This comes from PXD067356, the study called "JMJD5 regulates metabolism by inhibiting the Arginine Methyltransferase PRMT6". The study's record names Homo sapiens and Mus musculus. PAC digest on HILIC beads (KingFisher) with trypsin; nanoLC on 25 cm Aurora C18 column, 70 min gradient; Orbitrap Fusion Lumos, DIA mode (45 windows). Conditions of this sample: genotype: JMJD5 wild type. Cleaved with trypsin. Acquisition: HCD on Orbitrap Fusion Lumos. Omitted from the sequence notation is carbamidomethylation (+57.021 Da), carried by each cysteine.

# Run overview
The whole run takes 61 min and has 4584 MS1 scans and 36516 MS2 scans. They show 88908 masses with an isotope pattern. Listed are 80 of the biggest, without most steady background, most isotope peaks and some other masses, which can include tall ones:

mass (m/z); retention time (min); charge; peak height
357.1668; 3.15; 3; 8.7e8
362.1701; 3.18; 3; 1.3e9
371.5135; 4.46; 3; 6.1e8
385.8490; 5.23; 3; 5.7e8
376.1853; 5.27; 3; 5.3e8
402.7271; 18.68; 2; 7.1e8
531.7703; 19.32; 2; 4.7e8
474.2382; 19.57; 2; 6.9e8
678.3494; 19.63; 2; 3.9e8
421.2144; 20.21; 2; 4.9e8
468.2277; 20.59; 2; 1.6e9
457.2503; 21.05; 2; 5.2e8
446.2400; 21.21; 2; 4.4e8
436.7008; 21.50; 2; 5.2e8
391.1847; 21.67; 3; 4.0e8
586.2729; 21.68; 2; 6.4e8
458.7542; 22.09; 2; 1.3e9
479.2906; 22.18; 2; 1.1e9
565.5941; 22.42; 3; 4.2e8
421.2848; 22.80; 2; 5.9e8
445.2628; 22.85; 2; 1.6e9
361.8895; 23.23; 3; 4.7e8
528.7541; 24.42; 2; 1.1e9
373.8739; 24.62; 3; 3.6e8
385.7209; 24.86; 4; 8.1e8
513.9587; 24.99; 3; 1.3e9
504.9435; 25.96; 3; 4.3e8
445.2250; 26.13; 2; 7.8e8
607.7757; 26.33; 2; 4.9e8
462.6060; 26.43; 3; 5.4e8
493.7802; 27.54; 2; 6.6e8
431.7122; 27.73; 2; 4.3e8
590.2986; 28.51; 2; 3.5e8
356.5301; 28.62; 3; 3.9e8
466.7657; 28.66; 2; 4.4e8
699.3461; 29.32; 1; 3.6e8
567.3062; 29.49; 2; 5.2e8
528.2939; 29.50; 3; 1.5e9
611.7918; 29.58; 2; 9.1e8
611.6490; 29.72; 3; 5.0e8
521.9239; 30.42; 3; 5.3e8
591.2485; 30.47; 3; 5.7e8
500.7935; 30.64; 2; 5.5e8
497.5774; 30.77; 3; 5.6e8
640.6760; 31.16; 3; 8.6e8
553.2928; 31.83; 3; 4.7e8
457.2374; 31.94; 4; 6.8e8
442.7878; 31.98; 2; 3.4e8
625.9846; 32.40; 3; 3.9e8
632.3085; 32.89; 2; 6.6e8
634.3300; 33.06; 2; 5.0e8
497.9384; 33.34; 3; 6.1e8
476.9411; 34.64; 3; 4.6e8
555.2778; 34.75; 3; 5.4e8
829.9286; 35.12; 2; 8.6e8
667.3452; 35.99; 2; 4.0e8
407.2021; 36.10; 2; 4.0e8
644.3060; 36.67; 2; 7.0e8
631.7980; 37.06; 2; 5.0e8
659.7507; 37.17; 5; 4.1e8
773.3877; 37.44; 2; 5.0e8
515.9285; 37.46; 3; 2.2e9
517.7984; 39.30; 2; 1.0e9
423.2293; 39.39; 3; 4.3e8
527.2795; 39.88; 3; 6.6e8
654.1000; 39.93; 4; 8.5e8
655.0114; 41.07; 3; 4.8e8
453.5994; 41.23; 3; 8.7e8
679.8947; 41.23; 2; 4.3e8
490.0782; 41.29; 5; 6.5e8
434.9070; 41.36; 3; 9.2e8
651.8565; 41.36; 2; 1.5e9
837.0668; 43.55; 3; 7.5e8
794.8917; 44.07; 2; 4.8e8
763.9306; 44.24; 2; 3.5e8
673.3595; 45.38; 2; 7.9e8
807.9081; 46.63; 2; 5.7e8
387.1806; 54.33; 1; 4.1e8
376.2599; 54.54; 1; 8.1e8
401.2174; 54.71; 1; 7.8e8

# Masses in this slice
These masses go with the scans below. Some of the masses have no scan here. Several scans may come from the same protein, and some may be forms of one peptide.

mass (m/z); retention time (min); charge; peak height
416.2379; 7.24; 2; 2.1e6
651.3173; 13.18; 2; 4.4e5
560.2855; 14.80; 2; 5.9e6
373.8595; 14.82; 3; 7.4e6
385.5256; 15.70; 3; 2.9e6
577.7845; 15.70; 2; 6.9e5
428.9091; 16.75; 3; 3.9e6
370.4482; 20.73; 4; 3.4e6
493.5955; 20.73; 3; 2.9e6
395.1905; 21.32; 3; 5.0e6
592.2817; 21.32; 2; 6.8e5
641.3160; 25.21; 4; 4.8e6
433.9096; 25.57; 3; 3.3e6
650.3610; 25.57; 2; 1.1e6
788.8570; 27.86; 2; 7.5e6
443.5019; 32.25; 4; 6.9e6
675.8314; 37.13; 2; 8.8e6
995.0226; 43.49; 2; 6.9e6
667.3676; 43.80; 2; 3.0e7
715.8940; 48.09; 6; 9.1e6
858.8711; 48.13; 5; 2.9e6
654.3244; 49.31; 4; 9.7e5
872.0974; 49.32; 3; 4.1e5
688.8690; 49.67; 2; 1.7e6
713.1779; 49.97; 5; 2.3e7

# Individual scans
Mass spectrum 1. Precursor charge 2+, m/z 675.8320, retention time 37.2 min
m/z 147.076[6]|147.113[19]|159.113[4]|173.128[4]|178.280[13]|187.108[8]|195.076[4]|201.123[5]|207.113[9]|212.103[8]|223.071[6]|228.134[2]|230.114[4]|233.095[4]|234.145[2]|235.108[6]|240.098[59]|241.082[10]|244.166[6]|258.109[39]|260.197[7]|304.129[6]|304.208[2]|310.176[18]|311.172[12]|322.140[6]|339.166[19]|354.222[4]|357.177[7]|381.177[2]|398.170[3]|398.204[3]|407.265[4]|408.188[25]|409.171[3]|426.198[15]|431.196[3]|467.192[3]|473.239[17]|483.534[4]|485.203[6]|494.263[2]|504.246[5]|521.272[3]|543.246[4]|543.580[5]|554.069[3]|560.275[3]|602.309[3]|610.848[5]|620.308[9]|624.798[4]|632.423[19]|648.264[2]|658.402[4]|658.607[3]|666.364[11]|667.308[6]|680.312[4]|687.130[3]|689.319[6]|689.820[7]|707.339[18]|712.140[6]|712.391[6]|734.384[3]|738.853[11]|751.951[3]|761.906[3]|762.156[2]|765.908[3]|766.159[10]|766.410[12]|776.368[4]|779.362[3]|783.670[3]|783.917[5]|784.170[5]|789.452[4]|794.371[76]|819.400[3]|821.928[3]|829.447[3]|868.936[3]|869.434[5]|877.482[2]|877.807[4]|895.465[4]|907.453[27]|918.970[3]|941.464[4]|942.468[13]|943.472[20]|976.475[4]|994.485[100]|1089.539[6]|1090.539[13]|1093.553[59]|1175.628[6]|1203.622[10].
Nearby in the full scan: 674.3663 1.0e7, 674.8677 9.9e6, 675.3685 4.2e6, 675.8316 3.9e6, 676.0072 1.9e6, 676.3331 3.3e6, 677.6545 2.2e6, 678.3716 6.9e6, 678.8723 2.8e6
Candidate peptides:
#1 EQVSISSFYYK (prob. 0.99)
From: GATOR2 complex protein WDR59 (WDR59, Q6PJI9)
Fragment assignments: 147.113 [y1] | 159.113 [VS-CO internal] | 173.128 [SI-CO internal] | 187.108 [VS internal] | 201.123 [SI internal] | 207.113 [SF-CO internal] | 228.134 [QV internal] | 230.114 [a2] | 235.108 [SF internal] | 240.098 [b2-H2O] | 241.082 [b2-NH3] | 258.109 [b2] | 304.129 [SSF-H2O internal] | 310.176 [y2] | 322.140 [SSF internal] | 339.166 [b3-H2O] | 357.177 [b3] | 398.170 [SFY internal] | 426.198 [b4-H2O] | 473.239 [y3] | 485.203 [SSFY internal] | 602.309 [y10-H2O++] | 620.308 [y4] | 707.339 [y5] | 776.368 [y6-H2O] | 794.371 [y6] | 907.453 [y7] | 976.475 [y8-H2O] | 994.485 [y8] | 1093.553 [y9]

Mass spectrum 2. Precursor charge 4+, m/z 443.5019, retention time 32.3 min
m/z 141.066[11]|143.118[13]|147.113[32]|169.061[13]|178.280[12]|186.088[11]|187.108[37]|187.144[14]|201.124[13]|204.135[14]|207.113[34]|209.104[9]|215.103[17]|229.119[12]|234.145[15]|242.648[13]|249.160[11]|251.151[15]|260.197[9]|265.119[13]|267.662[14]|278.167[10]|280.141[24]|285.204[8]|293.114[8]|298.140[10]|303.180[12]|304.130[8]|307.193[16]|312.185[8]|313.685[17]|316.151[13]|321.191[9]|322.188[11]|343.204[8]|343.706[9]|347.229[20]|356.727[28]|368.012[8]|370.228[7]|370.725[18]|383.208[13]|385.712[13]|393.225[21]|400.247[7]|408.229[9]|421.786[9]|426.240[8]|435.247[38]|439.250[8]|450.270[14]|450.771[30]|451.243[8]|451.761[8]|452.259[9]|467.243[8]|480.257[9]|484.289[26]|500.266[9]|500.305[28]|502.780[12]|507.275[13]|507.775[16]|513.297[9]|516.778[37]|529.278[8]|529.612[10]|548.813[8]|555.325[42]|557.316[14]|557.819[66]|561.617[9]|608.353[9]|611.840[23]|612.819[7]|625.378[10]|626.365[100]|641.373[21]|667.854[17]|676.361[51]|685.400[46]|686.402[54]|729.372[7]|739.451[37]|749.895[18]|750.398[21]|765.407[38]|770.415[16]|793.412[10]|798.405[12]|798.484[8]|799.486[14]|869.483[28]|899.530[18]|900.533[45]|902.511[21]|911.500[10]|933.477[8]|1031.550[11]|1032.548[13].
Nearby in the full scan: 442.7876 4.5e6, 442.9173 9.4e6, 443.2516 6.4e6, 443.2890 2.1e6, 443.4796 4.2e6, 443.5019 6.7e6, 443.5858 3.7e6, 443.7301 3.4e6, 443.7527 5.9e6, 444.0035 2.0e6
Candidate peptides:
#1 RKPSTAVEYLAAHLSK (prob. 0.99)
From: GATOR2 complex protein WDR59 (WDR59, Q6PJI9)
Fragment assignments: 147.113 [y1] | 234.145 [y2] | 242.648 [y4++] | 278.167 [y5++] | 280.141 [AAH internal] | 285.204 [b2] | 312.185 [b6-H2O++] | 313.685 [y6++] | 321.191 [b6++] | 322.188 [AHL internal] | 347.229 [y3] | 370.228 [y7++] | 370.725 [b7++] | 393.225 [LAAH internal] | 426.240 [b8-H2O++] | 435.247 [b8++] | 439.250 [precursor-NH3++++] | 451.761 [y8++] | 452.259 [b4-NH3] | 484.289 [y4] | 507.275 [y9-H2O++] | 507.775 [b9-H2O++] | 516.778 [b9++] | 555.325 [y5] | 608.353 [y6-H2O] | 626.365 [y6] | 641.373 [b6] | 739.451 [y7] | 869.483 [b8] | 902.511 [y8] | 1031.550 [y9] | 1032.548 [b9]

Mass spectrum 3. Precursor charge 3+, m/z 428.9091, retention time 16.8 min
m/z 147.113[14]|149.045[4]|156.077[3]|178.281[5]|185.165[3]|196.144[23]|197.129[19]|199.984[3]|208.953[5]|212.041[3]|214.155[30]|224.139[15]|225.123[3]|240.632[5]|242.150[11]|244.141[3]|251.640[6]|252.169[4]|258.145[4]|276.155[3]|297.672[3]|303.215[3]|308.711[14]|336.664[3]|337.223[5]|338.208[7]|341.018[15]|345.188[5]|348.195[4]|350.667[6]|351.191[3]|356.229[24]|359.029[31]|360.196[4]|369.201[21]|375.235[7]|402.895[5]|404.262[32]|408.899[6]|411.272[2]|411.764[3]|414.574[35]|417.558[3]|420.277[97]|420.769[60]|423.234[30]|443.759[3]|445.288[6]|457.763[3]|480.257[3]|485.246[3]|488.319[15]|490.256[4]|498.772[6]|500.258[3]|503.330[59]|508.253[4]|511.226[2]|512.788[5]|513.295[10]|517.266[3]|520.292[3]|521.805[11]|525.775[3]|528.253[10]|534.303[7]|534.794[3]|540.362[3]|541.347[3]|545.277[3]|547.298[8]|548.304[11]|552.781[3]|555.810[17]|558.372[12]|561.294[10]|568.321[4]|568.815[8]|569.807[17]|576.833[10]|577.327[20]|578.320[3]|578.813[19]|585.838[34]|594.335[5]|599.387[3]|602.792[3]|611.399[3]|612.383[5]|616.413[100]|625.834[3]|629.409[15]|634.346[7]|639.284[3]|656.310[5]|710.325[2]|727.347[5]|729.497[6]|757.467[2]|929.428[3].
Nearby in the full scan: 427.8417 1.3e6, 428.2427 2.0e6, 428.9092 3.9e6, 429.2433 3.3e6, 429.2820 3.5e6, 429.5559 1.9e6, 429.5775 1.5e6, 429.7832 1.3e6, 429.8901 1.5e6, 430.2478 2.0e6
Candidate peptides:
#1 (+43.01)-AQREQAIRAAK (prob. 0.85)
#2 something unlisted (prob. 0.15)
From: Large ribosomal subunit protein eL24 (RPL24, P83731)
Fragment assignments: 147.113 [y1] | 423.234 [precursor-NH3+++] | 443.759 [y8++] | 445.288 [y4] | 485.246 [REQA internal] | 490.256 [b8-NH3++] | 498.772 [b8++] | 500.258 [a4] | 511.226 [b4-NH3] | 513.295 [y9-NH3++] | 521.805 [y9++] | 525.775 [b9-NH3++] | 528.253 [b4] | 541.347 [y5-NH3] | 558.372 [y5] | 561.294 [b10-NH3++] | 569.807 [b10++] | 576.833 [y10-H2O++] | 577.327 [y10-NH3++] | 585.838 [y10++] | 612.383 [y6-NH3] | 629.409 [y6] | 639.284 [b5-NH3] | 656.310 [b5] | 710.325 [b6-NH3] | 727.347 [b6] | 757.467 [y7]

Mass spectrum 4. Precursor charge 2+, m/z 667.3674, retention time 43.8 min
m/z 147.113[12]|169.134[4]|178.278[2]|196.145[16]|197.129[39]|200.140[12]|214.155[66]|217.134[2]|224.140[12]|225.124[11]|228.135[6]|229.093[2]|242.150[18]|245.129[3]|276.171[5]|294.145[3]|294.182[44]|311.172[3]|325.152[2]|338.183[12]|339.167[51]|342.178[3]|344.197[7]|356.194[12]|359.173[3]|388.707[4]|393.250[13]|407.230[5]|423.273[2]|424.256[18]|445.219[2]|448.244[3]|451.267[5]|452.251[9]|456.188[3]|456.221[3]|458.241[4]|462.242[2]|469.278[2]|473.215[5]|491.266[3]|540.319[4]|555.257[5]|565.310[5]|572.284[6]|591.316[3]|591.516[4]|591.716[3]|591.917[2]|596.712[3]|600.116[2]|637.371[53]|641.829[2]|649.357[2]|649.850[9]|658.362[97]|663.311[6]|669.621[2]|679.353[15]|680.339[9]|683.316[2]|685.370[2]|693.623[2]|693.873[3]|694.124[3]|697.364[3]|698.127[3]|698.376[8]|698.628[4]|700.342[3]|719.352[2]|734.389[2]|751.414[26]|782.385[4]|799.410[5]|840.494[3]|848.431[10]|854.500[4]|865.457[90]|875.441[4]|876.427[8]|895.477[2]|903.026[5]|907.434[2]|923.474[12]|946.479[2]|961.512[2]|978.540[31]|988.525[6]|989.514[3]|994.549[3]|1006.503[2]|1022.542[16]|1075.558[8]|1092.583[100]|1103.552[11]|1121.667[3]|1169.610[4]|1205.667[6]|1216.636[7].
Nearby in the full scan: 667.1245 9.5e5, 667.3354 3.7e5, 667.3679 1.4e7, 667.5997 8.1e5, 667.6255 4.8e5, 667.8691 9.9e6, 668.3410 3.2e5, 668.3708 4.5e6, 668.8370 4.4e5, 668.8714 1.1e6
Candidate peptides:
#1 QININNPFVFK (prob. 0.99)
From: Cleavage and polyadenylation specificity factor subunit 3 (CPSF3, Q9UKF6)
Fragment assignments: 147.113 [y1] | 200.140 [IN-CO internal] | 214.155 [a2] | 217.134 [PF-CO internal] | 224.140 [b2-H2O] | 225.124 [b2-NH3] | 228.135 [IN internal] | 229.093 [NN internal] | 242.150 [b2] | 245.129 [PF internal] | 276.171 [y2-H2O] | 294.182 [y2] | 338.183 [b3-H2O] | 339.167 [b3-NH3] | 342.178 [NIN internal] | 344.197 [PFV internal] | 356.194 [b3] | 359.173 [NPF internal] | 393.250 [y3] | 451.267 [b4-H2O] | 452.251 [b4-NH3] | 456.221 [NINN internal] | 458.241 [NPFV internal] | 469.278 [b4] | 473.215 [NNPF internal] | 491.266 [PFVF internal] | 540.319 [y4] | 565.310 [b5-H2O] | 637.371 [y5] | 658.362 [precursor-H2O++] | 679.353 [b6-H2O] | 680.339 [b6-NH3] | 697.364 [b6] | 734.389 [y6-NH3] | 751.414 [y6] | 848.431 [y7-NH3] | 865.457 [y7] | 923.474 [b8-H2O] | 961.512 [y8-NH3] | 978.540 [y8] | 1022.542 [b9-H2O] | 1075.558 [y9-NH3] | 1092.583 [y9] | 1169.610 [b10-H2O] | 1205.667 [y10]

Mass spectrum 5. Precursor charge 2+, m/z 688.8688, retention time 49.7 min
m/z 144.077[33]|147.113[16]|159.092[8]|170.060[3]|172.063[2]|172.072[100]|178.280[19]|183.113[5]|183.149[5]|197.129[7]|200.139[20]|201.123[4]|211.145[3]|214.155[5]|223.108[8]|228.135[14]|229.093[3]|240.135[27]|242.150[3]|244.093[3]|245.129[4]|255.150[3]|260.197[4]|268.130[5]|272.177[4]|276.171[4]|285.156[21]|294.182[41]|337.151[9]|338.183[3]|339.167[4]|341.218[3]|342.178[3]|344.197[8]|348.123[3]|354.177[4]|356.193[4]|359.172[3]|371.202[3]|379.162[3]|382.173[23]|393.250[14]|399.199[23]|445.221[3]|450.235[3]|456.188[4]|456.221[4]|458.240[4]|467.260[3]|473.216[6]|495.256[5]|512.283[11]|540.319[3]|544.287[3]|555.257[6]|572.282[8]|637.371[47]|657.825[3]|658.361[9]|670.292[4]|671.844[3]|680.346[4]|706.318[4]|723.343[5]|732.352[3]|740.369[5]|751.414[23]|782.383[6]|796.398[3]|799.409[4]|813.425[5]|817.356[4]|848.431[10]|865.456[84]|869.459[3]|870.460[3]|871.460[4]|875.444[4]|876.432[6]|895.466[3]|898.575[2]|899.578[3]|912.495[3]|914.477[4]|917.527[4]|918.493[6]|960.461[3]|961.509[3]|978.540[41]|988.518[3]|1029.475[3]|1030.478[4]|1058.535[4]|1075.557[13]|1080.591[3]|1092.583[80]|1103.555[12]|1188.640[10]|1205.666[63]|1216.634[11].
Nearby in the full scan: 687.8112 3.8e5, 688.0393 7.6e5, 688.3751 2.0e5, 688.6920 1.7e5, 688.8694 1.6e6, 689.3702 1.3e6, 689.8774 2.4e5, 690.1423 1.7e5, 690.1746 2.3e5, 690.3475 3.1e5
Relative to scan 4, the neutral mass is about 43.00 Da heavier. Shared peaks include that scan's y3, y4, y5, y6, y7, y8, y9 and y10. Moved by the same mass: scan 4's b2 to 285.156, b3 to 399.199, b4 to 512.283, b6 to 740.369.
Candidate peptides:
#1 (+43.01)-QININNPFVFK (prob. 0.85)
#2 something unlisted (prob. 0.15)
From: Cleavage and polyadenylation specificity factor subunit 3 (CPSF3, Q9UKF6)
Fragment assignments: 144.077 [a1] | 147.113 [y1] | 172.072 [b1] | 200.139 [IN-CO internal] | 228.135 [IN internal] | 229.093 [NN internal] | 245.129 [PF internal] | 268.130 [b2-NH3] | 276.171 [y2-H2O] | 285.156 [b2] | 294.182 [y2] | 341.218 [INI internal] | 342.178 [NIN internal] | 344.197 [PFV internal] | 359.172 [NPF internal] | 371.202 [a3] | 382.173 [b3-NH3] | 393.250 [y3] | 399.199 [b3] | 456.221 [NINN internal] | 458.240 [NPFV internal] | 473.216 [NNPF internal] | 495.256 [b4-NH3] | 512.283 [b4] | 540.319 [y4] | 637.371 [y5] | 723.343 [b6-NH3] | 740.369 [b6] | 751.414 [y6] | 848.431 [y7-NH3] | 865.456 [y7] | 961.509 [y8-NH3] | 978.540 [y8] | 1075.557 [y9-NH3] | 1092.583 [y9] | 1188.640 [y10-NH3] | 1205.666 [y10]

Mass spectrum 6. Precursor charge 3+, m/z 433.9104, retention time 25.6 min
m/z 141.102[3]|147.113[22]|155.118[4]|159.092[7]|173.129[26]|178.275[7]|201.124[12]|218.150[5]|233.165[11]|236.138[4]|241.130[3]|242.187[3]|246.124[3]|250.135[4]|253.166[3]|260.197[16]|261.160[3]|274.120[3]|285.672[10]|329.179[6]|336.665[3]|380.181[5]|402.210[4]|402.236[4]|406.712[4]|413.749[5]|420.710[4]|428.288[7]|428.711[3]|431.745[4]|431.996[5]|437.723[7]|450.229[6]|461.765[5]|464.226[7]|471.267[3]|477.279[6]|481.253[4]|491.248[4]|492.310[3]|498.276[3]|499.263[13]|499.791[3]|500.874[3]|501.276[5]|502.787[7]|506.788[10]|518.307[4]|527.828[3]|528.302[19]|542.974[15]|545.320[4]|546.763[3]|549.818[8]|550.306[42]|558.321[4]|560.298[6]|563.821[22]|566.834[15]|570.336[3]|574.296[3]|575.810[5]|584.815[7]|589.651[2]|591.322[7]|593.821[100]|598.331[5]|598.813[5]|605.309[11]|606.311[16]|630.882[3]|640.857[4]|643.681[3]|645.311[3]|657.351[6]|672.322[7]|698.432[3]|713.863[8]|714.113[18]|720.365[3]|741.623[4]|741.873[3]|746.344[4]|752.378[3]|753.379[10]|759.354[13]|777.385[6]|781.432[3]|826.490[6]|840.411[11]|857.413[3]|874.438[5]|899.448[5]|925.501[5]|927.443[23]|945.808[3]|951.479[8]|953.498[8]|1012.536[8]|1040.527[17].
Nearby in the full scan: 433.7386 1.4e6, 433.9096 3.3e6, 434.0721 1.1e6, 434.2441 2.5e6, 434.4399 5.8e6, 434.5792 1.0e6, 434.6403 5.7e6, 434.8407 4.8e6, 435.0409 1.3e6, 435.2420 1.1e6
Candidate peptides:
#1 LSSWQRNPALK (prob. 0.99)
From: Neurochondrin (NCDN, Q9UBB6)
Fragment assignments: 147.113 [y1] | 159.092 [immonium W] | 173.129 [a2] | 201.124 [b2] | 242.187 [y2-H2O] | 260.197 [y2] | 413.749 [y7++] | 428.288 [y4] | 498.276 [y8-NH3++] | 506.788 [y8++] | 550.306 [y9++] | 584.815 [y10-H2O++] | 593.821 [y10++] | 698.432 [y6] | 826.490 [y7] | 951.479 [b8-H2O] | 1012.536 [a9] | 1040.527 [b9]

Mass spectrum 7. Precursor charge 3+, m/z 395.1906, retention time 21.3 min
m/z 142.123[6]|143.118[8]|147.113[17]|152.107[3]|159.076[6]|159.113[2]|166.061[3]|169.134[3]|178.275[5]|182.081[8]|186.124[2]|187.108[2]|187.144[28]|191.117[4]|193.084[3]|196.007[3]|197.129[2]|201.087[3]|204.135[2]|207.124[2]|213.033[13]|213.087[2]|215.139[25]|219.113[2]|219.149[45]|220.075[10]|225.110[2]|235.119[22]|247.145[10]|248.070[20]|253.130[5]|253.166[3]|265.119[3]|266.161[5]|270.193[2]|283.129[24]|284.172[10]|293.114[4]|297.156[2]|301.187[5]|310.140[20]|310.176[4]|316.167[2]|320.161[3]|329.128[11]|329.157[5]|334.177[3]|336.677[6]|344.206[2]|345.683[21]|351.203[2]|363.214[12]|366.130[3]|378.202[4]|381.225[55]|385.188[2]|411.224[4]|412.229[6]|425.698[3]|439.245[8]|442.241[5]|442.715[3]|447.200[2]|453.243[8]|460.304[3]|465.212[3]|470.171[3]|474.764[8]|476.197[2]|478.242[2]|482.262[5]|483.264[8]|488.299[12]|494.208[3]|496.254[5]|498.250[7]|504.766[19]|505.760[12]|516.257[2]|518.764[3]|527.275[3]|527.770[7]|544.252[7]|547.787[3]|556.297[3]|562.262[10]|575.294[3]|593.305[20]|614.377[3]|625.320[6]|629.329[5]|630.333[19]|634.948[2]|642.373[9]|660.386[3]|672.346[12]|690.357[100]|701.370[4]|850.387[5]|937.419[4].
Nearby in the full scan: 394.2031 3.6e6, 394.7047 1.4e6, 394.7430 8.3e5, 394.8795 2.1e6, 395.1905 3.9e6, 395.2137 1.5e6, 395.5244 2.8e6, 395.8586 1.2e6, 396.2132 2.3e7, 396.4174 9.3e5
Candidate peptides:
#1 FVSCPPDPHK (prob. 0.99)
From: GATOR2 complex protein WDR59 (WDR59, Q6PJI9)
Fragment assignments: 147.113 [y1] | 191.117 [y3++] | 219.149 [a2] | 247.145 [b2] | 266.161 [y2-H2O] | 284.172 [y2] | 297.156 [y5++] | 310.140 [PPD internal] | 316.167 [b3-H2O] | 334.177 [b3] | 336.677 [y6-H2O++] | 345.683 [y6++] | 363.214 [y3-H2O] | 381.225 [y3] | 425.698 [y7++] | 447.200 [PDPH internal] | 470.171 [CPPD internal] | 476.197 [b4-H2O] | 478.242 [y4-H2O] | 494.208 [b4] | 496.254 [y4] | 544.252 [PPDPH internal] | 575.294 [y5-H2O] | 593.305 [y5] | 672.346 [y6-H2O] | 690.357 [y6] | 850.387 [y7] | 937.419 [y8]

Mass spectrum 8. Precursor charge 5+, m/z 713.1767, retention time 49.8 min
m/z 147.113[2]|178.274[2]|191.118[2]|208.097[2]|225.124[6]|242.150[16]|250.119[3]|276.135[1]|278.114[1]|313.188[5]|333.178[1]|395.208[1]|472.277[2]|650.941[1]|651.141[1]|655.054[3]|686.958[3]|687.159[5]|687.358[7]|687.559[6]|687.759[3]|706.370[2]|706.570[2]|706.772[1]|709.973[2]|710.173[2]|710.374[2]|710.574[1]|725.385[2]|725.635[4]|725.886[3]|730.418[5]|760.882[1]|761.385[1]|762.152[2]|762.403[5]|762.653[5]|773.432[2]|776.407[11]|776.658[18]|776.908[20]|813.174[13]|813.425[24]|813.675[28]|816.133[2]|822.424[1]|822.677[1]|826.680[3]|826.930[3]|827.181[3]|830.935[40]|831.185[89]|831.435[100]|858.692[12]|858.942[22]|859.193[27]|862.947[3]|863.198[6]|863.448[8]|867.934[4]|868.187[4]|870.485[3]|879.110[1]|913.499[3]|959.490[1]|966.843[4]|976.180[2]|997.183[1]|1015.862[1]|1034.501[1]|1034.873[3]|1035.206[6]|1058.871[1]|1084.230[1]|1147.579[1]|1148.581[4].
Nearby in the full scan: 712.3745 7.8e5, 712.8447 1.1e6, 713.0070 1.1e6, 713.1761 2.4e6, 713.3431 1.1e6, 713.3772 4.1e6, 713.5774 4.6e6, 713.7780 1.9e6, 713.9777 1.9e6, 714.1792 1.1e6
Candidate peptides: not identified

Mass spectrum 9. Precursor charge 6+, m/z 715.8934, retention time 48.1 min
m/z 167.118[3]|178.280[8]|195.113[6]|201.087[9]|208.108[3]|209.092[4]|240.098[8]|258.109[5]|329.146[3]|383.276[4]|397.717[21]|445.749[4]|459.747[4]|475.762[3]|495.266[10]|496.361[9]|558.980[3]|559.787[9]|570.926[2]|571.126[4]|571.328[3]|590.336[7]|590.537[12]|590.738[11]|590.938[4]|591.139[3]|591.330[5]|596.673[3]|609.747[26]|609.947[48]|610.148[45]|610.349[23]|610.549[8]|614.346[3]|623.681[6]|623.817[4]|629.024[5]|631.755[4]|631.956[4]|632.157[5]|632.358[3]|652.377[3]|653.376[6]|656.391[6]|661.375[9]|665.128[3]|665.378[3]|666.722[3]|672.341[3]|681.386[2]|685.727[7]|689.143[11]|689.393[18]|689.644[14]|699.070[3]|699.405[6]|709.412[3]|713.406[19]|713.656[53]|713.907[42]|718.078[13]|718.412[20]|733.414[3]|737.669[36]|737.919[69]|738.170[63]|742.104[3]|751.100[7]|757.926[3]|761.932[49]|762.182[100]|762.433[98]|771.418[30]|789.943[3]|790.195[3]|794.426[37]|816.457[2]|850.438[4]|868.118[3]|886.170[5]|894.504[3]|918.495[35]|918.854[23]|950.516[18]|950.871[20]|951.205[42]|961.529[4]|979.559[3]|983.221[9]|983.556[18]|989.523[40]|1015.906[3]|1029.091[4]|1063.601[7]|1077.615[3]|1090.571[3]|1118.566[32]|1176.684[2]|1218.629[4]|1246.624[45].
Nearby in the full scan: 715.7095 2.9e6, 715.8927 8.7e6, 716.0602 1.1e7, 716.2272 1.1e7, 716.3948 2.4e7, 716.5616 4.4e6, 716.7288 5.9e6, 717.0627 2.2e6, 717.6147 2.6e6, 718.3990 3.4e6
Candidate peptides:
#1 RLLLCDFAEQPPPPPLWIRPPGVAHAGQLLGVPEQHRK (prob. 0.90)
From: Uncharacterized protein C9orf40 (C9orf40, Q8IXQ3)
Fragment assignments: 329.146 [AEQ internal] | 383.276 [b3] | 397.717 [y6++] | 459.747 [b7++] | 475.762 [y8++] | 495.266 [b8++] | 496.361 [b4] | 559.787 [b9++] | 591.330 [PPPLW internal] | 623.817 [b10++] | 656.391 [b5] | 672.341 [b11++] | 681.386 [y12++] | 771.418 [b6] | 794.426 [y6] | 886.170 [y24+++] | 918.495 [b7] | 950.516 [y8] | 950.871 [y26+++] | 951.205 [y26+++ isotope] | 961.529 [a8] | 983.221 [y27+++] | 983.556 [y27+++ isotope] | 989.523 [b8] | 1063.601 [y9] | 1090.571 [a9] | 1118.566 [b9] | 1176.684 [y10] | 1218.629 [a10] | 1246.624 [b10]

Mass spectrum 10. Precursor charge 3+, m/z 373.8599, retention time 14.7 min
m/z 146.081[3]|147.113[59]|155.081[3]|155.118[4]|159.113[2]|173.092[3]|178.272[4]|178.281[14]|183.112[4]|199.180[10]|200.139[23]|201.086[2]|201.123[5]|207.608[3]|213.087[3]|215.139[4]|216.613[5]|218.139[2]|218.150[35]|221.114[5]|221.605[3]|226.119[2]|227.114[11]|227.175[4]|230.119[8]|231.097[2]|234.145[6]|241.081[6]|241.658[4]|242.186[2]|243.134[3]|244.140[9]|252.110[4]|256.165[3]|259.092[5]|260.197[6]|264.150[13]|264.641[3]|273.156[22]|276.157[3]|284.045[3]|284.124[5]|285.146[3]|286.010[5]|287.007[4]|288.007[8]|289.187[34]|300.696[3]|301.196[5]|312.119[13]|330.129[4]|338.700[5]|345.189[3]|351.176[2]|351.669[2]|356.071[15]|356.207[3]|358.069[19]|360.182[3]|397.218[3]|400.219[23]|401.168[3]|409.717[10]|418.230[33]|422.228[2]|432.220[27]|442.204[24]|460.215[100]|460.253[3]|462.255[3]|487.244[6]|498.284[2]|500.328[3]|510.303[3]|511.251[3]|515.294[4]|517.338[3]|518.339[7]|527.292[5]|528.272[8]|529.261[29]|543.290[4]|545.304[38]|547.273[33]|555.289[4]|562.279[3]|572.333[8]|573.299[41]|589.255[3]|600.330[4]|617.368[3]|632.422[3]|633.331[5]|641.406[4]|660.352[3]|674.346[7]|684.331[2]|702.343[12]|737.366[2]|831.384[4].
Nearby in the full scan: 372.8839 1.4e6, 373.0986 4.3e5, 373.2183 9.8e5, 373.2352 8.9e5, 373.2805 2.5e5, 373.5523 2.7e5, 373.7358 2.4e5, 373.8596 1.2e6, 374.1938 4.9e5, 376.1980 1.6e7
Candidate peptides:
#1 SRESLEEAAK (prob. 0.99)
From: Transcription factor 7-like 2 (TCF7L2, Q9NQB0)
Fragment assignments: 147.113 [y1] | 173.092 [EA-CO internal] | 200.139 [y2-H2O] | 201.086 [EA internal] | 201.123 [y2-NH3] | 215.139 [LE-CO internal] | 218.150 [y2] | 221.605 [b4-H2O++] | 227.114 [b2-NH3] | 231.097 [EE-CO internal] | 241.081 [EE-H2O internal] | 243.134 [LE internal] | 244.140 [b2] | 259.092 [EE internal] | 289.187 [y3] | 312.119 [EEA-H2O internal] | 330.129 [EEA internal] | 345.189 [a3] | 400.219 [y4-H2O] | 401.168 [EEAA internal] | 418.230 [y4] | 432.220 [a4] | 442.204 [b4-H2O] | 460.215 [b4] | 529.261 [y5-H2O] | 545.304 [a5] | 547.273 [y5] | 555.289 [b5-H2O] | 573.299 [b5] | 660.352 [y6] | 674.346 [a6] | 684.331 [b6-H2O] | 702.343 [b6] | 831.384 [b7]

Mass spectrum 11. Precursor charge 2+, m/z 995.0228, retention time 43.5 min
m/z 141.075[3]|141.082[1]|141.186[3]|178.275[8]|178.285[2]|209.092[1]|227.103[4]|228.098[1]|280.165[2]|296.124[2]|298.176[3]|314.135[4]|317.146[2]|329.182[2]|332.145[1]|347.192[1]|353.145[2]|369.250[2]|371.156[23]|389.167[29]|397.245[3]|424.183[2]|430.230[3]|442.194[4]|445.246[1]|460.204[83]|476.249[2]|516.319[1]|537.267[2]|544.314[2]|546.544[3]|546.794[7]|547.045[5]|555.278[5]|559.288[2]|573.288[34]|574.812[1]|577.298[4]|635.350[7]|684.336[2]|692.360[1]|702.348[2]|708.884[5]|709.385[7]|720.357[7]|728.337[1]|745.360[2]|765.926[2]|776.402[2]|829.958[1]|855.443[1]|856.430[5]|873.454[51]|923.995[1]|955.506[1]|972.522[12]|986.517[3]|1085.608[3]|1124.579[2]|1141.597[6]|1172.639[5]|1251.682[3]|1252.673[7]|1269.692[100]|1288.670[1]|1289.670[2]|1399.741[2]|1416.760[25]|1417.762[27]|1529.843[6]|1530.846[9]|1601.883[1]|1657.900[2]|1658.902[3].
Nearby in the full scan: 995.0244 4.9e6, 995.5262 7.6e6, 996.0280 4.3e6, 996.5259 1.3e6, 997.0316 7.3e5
Candidate peptides:
#1 (+42.01)-TTSGALFPSLVPGSRGASNK (prob. 0.99)
From: Proteasomal ubiquitin receptor ADRM1 (ADRM1, Q16186)
Fragment assignments: 227.103 [b2-H2O] | 280.165 [PSL-H2O internal] | 298.176 [PSL internal] | 314.135 [b3-H2O] | 317.146 [TSGA internal] | 329.182 [SGAL internal] | 332.145 [b3] | 371.156 [b4-H2O] | 389.167 [b4] | 397.245 [PSLV internal] | 442.194 [b5-H2O] | 445.246 [LFPS internal] | 460.204 [b5] | 476.249 [y5] | 555.278 [b6-H2O] | 573.288 [b6] | 635.350 [y13++] | 692.360 [a7] | 702.348 [b7-H2O] | 708.884 [y14++] | 709.385 [y14++ isotope] | 720.357 [b7] | 776.402 [y8] | 855.443 [y9-H2O] | 856.430 [y9-NH3] | 873.454 [y9] | 972.522 [y10] | 986.517 [precursor-NH3++] | 1085.608 [y11] | 1172.639 [y12] | 1251.682 [y13-H2O] | 1269.692 [y13] | 1399.741 [y14-NH3] | 1416.760 [y14] | 1417.762 [y14 isotope] | 1529.843 [y15] | 1530.846 [y15 isotope] | 1657.900 [y17] | 1658.902 [y17 isotope]

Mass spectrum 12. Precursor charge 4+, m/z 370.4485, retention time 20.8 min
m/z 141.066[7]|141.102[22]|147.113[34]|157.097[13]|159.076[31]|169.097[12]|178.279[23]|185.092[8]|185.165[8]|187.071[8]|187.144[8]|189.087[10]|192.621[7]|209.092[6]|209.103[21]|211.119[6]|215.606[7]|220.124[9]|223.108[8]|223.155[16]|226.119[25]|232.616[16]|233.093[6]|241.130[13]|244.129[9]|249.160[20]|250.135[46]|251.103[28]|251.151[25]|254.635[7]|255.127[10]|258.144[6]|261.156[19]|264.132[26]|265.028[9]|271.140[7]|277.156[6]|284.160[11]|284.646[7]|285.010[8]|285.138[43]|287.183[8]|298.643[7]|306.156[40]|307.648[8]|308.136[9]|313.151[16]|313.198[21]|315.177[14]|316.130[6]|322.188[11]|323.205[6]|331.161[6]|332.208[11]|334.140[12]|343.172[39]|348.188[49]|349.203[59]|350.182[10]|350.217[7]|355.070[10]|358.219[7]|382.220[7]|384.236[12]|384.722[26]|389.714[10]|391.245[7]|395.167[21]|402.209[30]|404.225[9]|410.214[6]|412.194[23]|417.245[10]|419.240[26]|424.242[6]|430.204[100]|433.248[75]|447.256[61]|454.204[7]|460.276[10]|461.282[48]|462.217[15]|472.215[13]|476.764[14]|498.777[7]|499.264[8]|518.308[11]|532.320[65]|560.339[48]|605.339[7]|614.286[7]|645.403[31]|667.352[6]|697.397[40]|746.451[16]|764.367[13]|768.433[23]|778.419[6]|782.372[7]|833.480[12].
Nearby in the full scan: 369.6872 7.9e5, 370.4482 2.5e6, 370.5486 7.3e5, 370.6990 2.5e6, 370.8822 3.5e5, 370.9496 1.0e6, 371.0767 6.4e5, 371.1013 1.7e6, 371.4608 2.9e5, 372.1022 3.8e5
Candidate peptides:
#1 DARSPSPAHIVSNK (prob. 0.99)
From: Transcription factor 7-like 2 (TCF7L2, Q9NQB0)
Fragment assignments: 141.102 [PA-CO internal] | 147.113 [y1] | 157.097 [SP-CO internal] | 159.076 [a2] | 169.097 [PA internal] | 185.092 [SP internal] | 187.071 [b2] | 209.103 [AH internal] | 215.606 [b4++] | 223.155 [HI-CO internal] | 244.129 [y2-NH3] | 251.151 [HI internal] | 255.127 [b5-H2O++] | 261.156 [y2] | 264.132 [b5++] | 298.643 [b6-H2O++] | 306.156 [PAH internal] | 307.648 [b6++] | 315.177 [a3] | 322.188 [AHI internal] | 331.161 [y3-NH3] | 343.172 [b3] | 348.188 [y3] | 349.203 [y6++] | 350.217 [HIV internal] | 384.722 [y7++] | 402.209 [a4] | 412.194 [b4-H2O] | 419.240 [PAHI internal] | 424.242 [y8-H2O++] | 430.204 [b4] | 433.248 [y8++] | 447.256 [y4] | 476.764 [y9++] | 518.308 [PAHIV internal] | 560.339 [y5] | 605.339 [PAHIVS internal] | 614.286 [b6] | 697.397 [y6] | 764.367 [b8-H2O] | 768.433 [y7] | 782.372 [b8]
Further peaks fit a co-eluting peptide: IYSTLAGTRK (3+, m/z 370.55): 277.156 [b2] | 461.282 [y4] | 532.320 [y5] | 645.403 [y6] | 746.451 [y7] | 833.480 [y8]

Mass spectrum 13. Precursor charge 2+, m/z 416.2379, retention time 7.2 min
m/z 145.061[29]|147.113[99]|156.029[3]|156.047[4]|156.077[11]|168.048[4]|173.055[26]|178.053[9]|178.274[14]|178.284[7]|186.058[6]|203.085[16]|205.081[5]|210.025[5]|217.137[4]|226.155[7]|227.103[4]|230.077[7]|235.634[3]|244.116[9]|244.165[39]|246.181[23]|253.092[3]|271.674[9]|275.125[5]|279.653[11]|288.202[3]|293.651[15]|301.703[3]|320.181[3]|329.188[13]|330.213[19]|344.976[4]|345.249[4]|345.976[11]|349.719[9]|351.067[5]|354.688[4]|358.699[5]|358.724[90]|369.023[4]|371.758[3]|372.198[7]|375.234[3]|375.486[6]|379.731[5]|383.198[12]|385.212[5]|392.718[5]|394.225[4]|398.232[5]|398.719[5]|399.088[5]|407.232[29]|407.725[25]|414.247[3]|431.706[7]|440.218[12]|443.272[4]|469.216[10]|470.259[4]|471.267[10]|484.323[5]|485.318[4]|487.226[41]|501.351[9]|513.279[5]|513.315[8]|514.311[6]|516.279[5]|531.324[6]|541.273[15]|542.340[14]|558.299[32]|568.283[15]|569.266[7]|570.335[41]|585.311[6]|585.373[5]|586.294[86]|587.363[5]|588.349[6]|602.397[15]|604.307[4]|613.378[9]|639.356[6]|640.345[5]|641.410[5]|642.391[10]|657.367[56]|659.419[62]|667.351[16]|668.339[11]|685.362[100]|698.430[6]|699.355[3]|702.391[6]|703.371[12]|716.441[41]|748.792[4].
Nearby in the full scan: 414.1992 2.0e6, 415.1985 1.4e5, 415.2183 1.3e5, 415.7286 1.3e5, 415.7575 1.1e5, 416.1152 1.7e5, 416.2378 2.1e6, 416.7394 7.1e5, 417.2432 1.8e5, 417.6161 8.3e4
Candidate peptides:
#1 DGKERVK (prob. 0.80)
#2 something unlisted (prob. 0.20)
From: Zinc finger protein 438 (ZNF438, Q7Z4V0), if the peptide is right
Fragment assignments: 145.061 [a2] | 147.113 [y1] | 173.055 [b2] | 246.181 [y2] | 293.651 [b5++] | 330.213 [y5++] | 349.719 [y6-H2O++] | 358.724 [y6++] | 407.232 [precursor-H2O++] | 407.725 [precursor-NH3++] | 414.247 [KER internal] | 471.267 [GKER internal] | 513.315 [y4-H2O] | 531.324 [y4] | 558.299 [a5] | 568.283 [b5-H2O] | 569.266 [b5-NH3] | 586.294 [b5] | 641.410 [y5-H2O] | 642.391 [y5-NH3] | 657.367 [a6] | 659.419 [y5] | 667.351 [b6-H2O] | 668.339 [b6-NH3] | 685.362 [b6] | 698.430 [y6-H2O] | 716.441 [y6]

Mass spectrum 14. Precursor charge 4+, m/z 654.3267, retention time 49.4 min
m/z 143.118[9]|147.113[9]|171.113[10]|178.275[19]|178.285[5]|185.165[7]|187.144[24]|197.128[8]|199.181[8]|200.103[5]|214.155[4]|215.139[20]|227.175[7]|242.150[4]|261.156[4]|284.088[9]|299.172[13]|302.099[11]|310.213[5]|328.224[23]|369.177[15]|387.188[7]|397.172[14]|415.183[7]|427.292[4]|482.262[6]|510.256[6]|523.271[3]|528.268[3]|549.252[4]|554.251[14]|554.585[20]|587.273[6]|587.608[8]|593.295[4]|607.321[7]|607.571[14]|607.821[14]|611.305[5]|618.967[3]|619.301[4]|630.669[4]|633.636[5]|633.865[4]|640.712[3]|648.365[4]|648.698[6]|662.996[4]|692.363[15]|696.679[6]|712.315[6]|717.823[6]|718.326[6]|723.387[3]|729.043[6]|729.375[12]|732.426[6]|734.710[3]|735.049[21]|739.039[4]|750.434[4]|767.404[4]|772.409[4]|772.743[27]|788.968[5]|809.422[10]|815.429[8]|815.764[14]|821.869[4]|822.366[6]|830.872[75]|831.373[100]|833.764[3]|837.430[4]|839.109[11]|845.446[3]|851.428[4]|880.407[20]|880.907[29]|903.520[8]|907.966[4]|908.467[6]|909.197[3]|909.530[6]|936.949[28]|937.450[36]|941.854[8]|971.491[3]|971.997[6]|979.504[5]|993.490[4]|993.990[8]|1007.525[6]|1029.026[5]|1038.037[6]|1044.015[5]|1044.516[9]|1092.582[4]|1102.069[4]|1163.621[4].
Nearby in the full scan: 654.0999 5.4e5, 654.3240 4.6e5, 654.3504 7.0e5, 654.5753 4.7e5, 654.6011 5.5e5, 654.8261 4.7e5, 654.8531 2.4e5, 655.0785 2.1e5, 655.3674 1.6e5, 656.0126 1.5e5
Candidate peptides:
#1 EGDLITLLVPEARDGWHYGESEK (prob. 0.99)
From: BAR/IMD domain-containing adapter protein 2 (BAIAP2, Q9UQB8)
Fragment assignments: 147.113 [y1] | 284.088 [b3-H2O] | 302.099 [b3] | 310.213 [LVP internal] | 328.224 [LIT internal] | 387.188 [a4] | 397.172 [b4-H2O] | 415.183 [b4] | 427.292 [TLLV internal] | 510.256 [b5-H2O] | 528.268 [b5] | 549.252 [y5] | 554.251 [y14+++] | 554.585 [y14+++ isotope] | 587.273 [y15+++] | 587.608 [y15+++ isotope] | 611.305 [b6-H2O] | 712.315 [y6] | 717.823 [y12++] | 718.326 [y12++ isotope] | 821.869 [y14-H2O++] | 822.366 [y14-NH3++] | 830.872 [y14++] | 831.373 [y14++ isotope] | 880.407 [y15++] | 880.907 [y15++ isotope] | 936.949 [y16++] | 937.450 [y16++ isotope] | 993.490 [y17++] | 993.990 [y17++ isotope] | 1044.015 [y18++] | 1044.516 [y18++ isotope]

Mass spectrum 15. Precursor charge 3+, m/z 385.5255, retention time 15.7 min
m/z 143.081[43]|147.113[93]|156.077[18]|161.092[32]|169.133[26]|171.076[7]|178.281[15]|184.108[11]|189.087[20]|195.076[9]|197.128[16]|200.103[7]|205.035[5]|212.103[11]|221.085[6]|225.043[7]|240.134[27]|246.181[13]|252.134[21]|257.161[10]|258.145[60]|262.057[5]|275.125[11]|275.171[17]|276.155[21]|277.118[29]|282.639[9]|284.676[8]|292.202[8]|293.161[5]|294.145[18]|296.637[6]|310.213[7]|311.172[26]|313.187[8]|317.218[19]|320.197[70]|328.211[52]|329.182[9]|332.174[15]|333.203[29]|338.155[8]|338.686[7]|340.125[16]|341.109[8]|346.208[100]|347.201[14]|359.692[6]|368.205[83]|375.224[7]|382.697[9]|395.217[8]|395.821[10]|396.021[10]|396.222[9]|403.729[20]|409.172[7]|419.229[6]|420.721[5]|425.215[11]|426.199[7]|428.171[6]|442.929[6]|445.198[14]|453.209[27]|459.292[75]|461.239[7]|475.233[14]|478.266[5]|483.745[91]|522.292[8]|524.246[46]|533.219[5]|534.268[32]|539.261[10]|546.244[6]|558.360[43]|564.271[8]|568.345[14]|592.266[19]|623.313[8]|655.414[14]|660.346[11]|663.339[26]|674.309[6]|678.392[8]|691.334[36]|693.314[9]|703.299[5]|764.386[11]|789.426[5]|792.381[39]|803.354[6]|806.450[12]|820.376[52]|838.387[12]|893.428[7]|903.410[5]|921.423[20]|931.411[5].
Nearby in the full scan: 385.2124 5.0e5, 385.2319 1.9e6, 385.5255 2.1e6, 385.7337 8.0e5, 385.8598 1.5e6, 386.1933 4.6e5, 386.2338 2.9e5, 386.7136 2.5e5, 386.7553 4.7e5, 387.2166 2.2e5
Candidate peptides:
#1 STCQRFVEK (prob. 0.99)
From: Small ribosomal subunit protein mS23 (MRPS23, Q9Y3D9)
Fragment assignments: 147.113 [y1] | 161.092 [a2] | 171.076 [b2-H2O] | 189.087 [b2] | 258.145 [y2-H2O] | 276.155 [y2] | 375.224 [y3] | 395.217 [y6-NH3++] | 403.729 [y6++] | 445.198 [CQR internal] | 475.233 [y7-NH3++] | 483.745 [y7++] | 522.292 [y4] | 534.268 [y8++] | 546.244 [TCQR internal] | 592.266 [CQRF internal] | 678.392 [y5] | 789.426 [y6-NH3] | 806.450 [y6]
Further peaks fit a co-eluting peptide: NPVIAQK (2+, m/z 385.23): 212.103 [b2] | 275.171 [y2] | 311.172 [b3] | 346.208 [y3] | 459.292 [y4] | 558.360 [y5] | 655.414 [y6]

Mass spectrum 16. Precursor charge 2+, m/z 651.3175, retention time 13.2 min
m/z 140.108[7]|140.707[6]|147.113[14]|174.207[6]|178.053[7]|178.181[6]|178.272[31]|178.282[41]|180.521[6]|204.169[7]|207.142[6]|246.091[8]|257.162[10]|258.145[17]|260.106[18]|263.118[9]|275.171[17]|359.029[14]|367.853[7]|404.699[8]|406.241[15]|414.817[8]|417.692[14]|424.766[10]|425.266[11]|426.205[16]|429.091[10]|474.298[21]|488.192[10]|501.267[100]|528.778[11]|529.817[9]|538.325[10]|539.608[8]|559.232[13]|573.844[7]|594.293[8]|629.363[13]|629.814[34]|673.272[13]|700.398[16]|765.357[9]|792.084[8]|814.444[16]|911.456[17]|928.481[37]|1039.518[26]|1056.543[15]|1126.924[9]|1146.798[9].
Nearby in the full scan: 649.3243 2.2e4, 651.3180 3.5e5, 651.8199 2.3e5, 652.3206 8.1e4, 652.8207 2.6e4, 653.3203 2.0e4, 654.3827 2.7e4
Candidate peptides:
#1 (+43.01)-AMQNNAKPEQK (prob. 0.90)
From: Proteasomal ubiquitin receptor ADRM1 (ADRM1, Q16186)
Fragment assignments: 147.113 [y1] | 246.091 [b2] | 257.162 [y2-H2O] | 258.145 [y2-NH3] | 260.106 [MQ internal] | 275.171 [y2] | 488.192 [b4] | 501.267 [y4] | 528.778 [y9++] | 594.293 [y10++] | 629.363 [y5] | 673.272 [b6] | 700.398 [y6] | 814.444 [y7] | 911.456 [y8-NH3] | 928.481 [y8] | 1039.518 [y9-NH3] | 1056.543 [y9]

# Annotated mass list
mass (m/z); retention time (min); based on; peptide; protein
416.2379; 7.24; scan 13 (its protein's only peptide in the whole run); DGKERVK (uncertain); ZNF438, if the peptide is right (rests on one peptide)
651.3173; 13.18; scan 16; (+43.01)-AMQNNAKPEQK; ADRM1
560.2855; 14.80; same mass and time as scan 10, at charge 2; SRESLEEAAK; TCF7L2
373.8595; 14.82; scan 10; SRESLEEAAK; TCF7L2
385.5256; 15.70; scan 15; STCQRFVEK; MRPS23
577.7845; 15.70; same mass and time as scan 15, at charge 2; STCQRFVEK; MRPS23
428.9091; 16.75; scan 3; (+43.01)-AQREQAIRAAK; RPL24
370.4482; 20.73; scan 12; DARSPSPAHIVSNK; TCF7L2
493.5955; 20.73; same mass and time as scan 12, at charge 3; DARSPSPAHIVSNK; TCF7L2
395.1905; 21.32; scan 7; FVSCPPDPHK; WDR59
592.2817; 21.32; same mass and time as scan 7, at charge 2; FVSCPPDPHK; WDR59
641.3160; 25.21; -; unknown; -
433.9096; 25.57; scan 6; LSSWQRNPALK; NCDN
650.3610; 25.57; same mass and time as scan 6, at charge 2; LSSWQRNPALK; NCDN
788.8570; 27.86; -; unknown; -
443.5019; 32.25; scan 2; RKPSTAVEYLAAHLSK; WDR59
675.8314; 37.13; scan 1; EQVSISSFYYK; WDR59
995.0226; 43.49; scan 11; (+42.01)-TTSGALFPSLVPGSRGASNK; ADRM1
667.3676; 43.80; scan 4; QININNPFVFK; CPSF3
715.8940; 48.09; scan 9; RLLLCDFAEQPPPPPLWIRPPGVAHAGQLLGVPEQHRK; C9orf40
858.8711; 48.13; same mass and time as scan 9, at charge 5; RLLLCDFAEQPPPPPLWIRPPGVAHAGQLLGVPEQHRK; C9orf40
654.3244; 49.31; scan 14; EGDLITLLVPEARDGWHYGESEK; BAIAP2
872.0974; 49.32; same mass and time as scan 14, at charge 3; EGDLITLLVPEARDGWHYGESEK; BAIAP2
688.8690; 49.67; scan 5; (+43.01)-QININNPFVFK; CPSF3
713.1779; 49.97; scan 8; unknown; -

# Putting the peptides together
- Scans 1, 2 and 7: 3 peptides of GATOR2 complex protein WDR59 (WDR59, Q6PJI9). These scans cover residues 178-193, 610-620 and 885-894 of its 974 residues.
- Scans 10 and 12: 2 peptides of Transcription factor 7-like 2 (TCF7L2, Q9NQB0). These scans cover residues 79-88 and 174-187 of its 619 residues.
- Scans 11 and 16: 2 peptides of Proteasomal ubiquitin receptor ADRM1 (ADRM1, Q16186). These scans cover residues 2-21 and 380-390 of its 407 residues.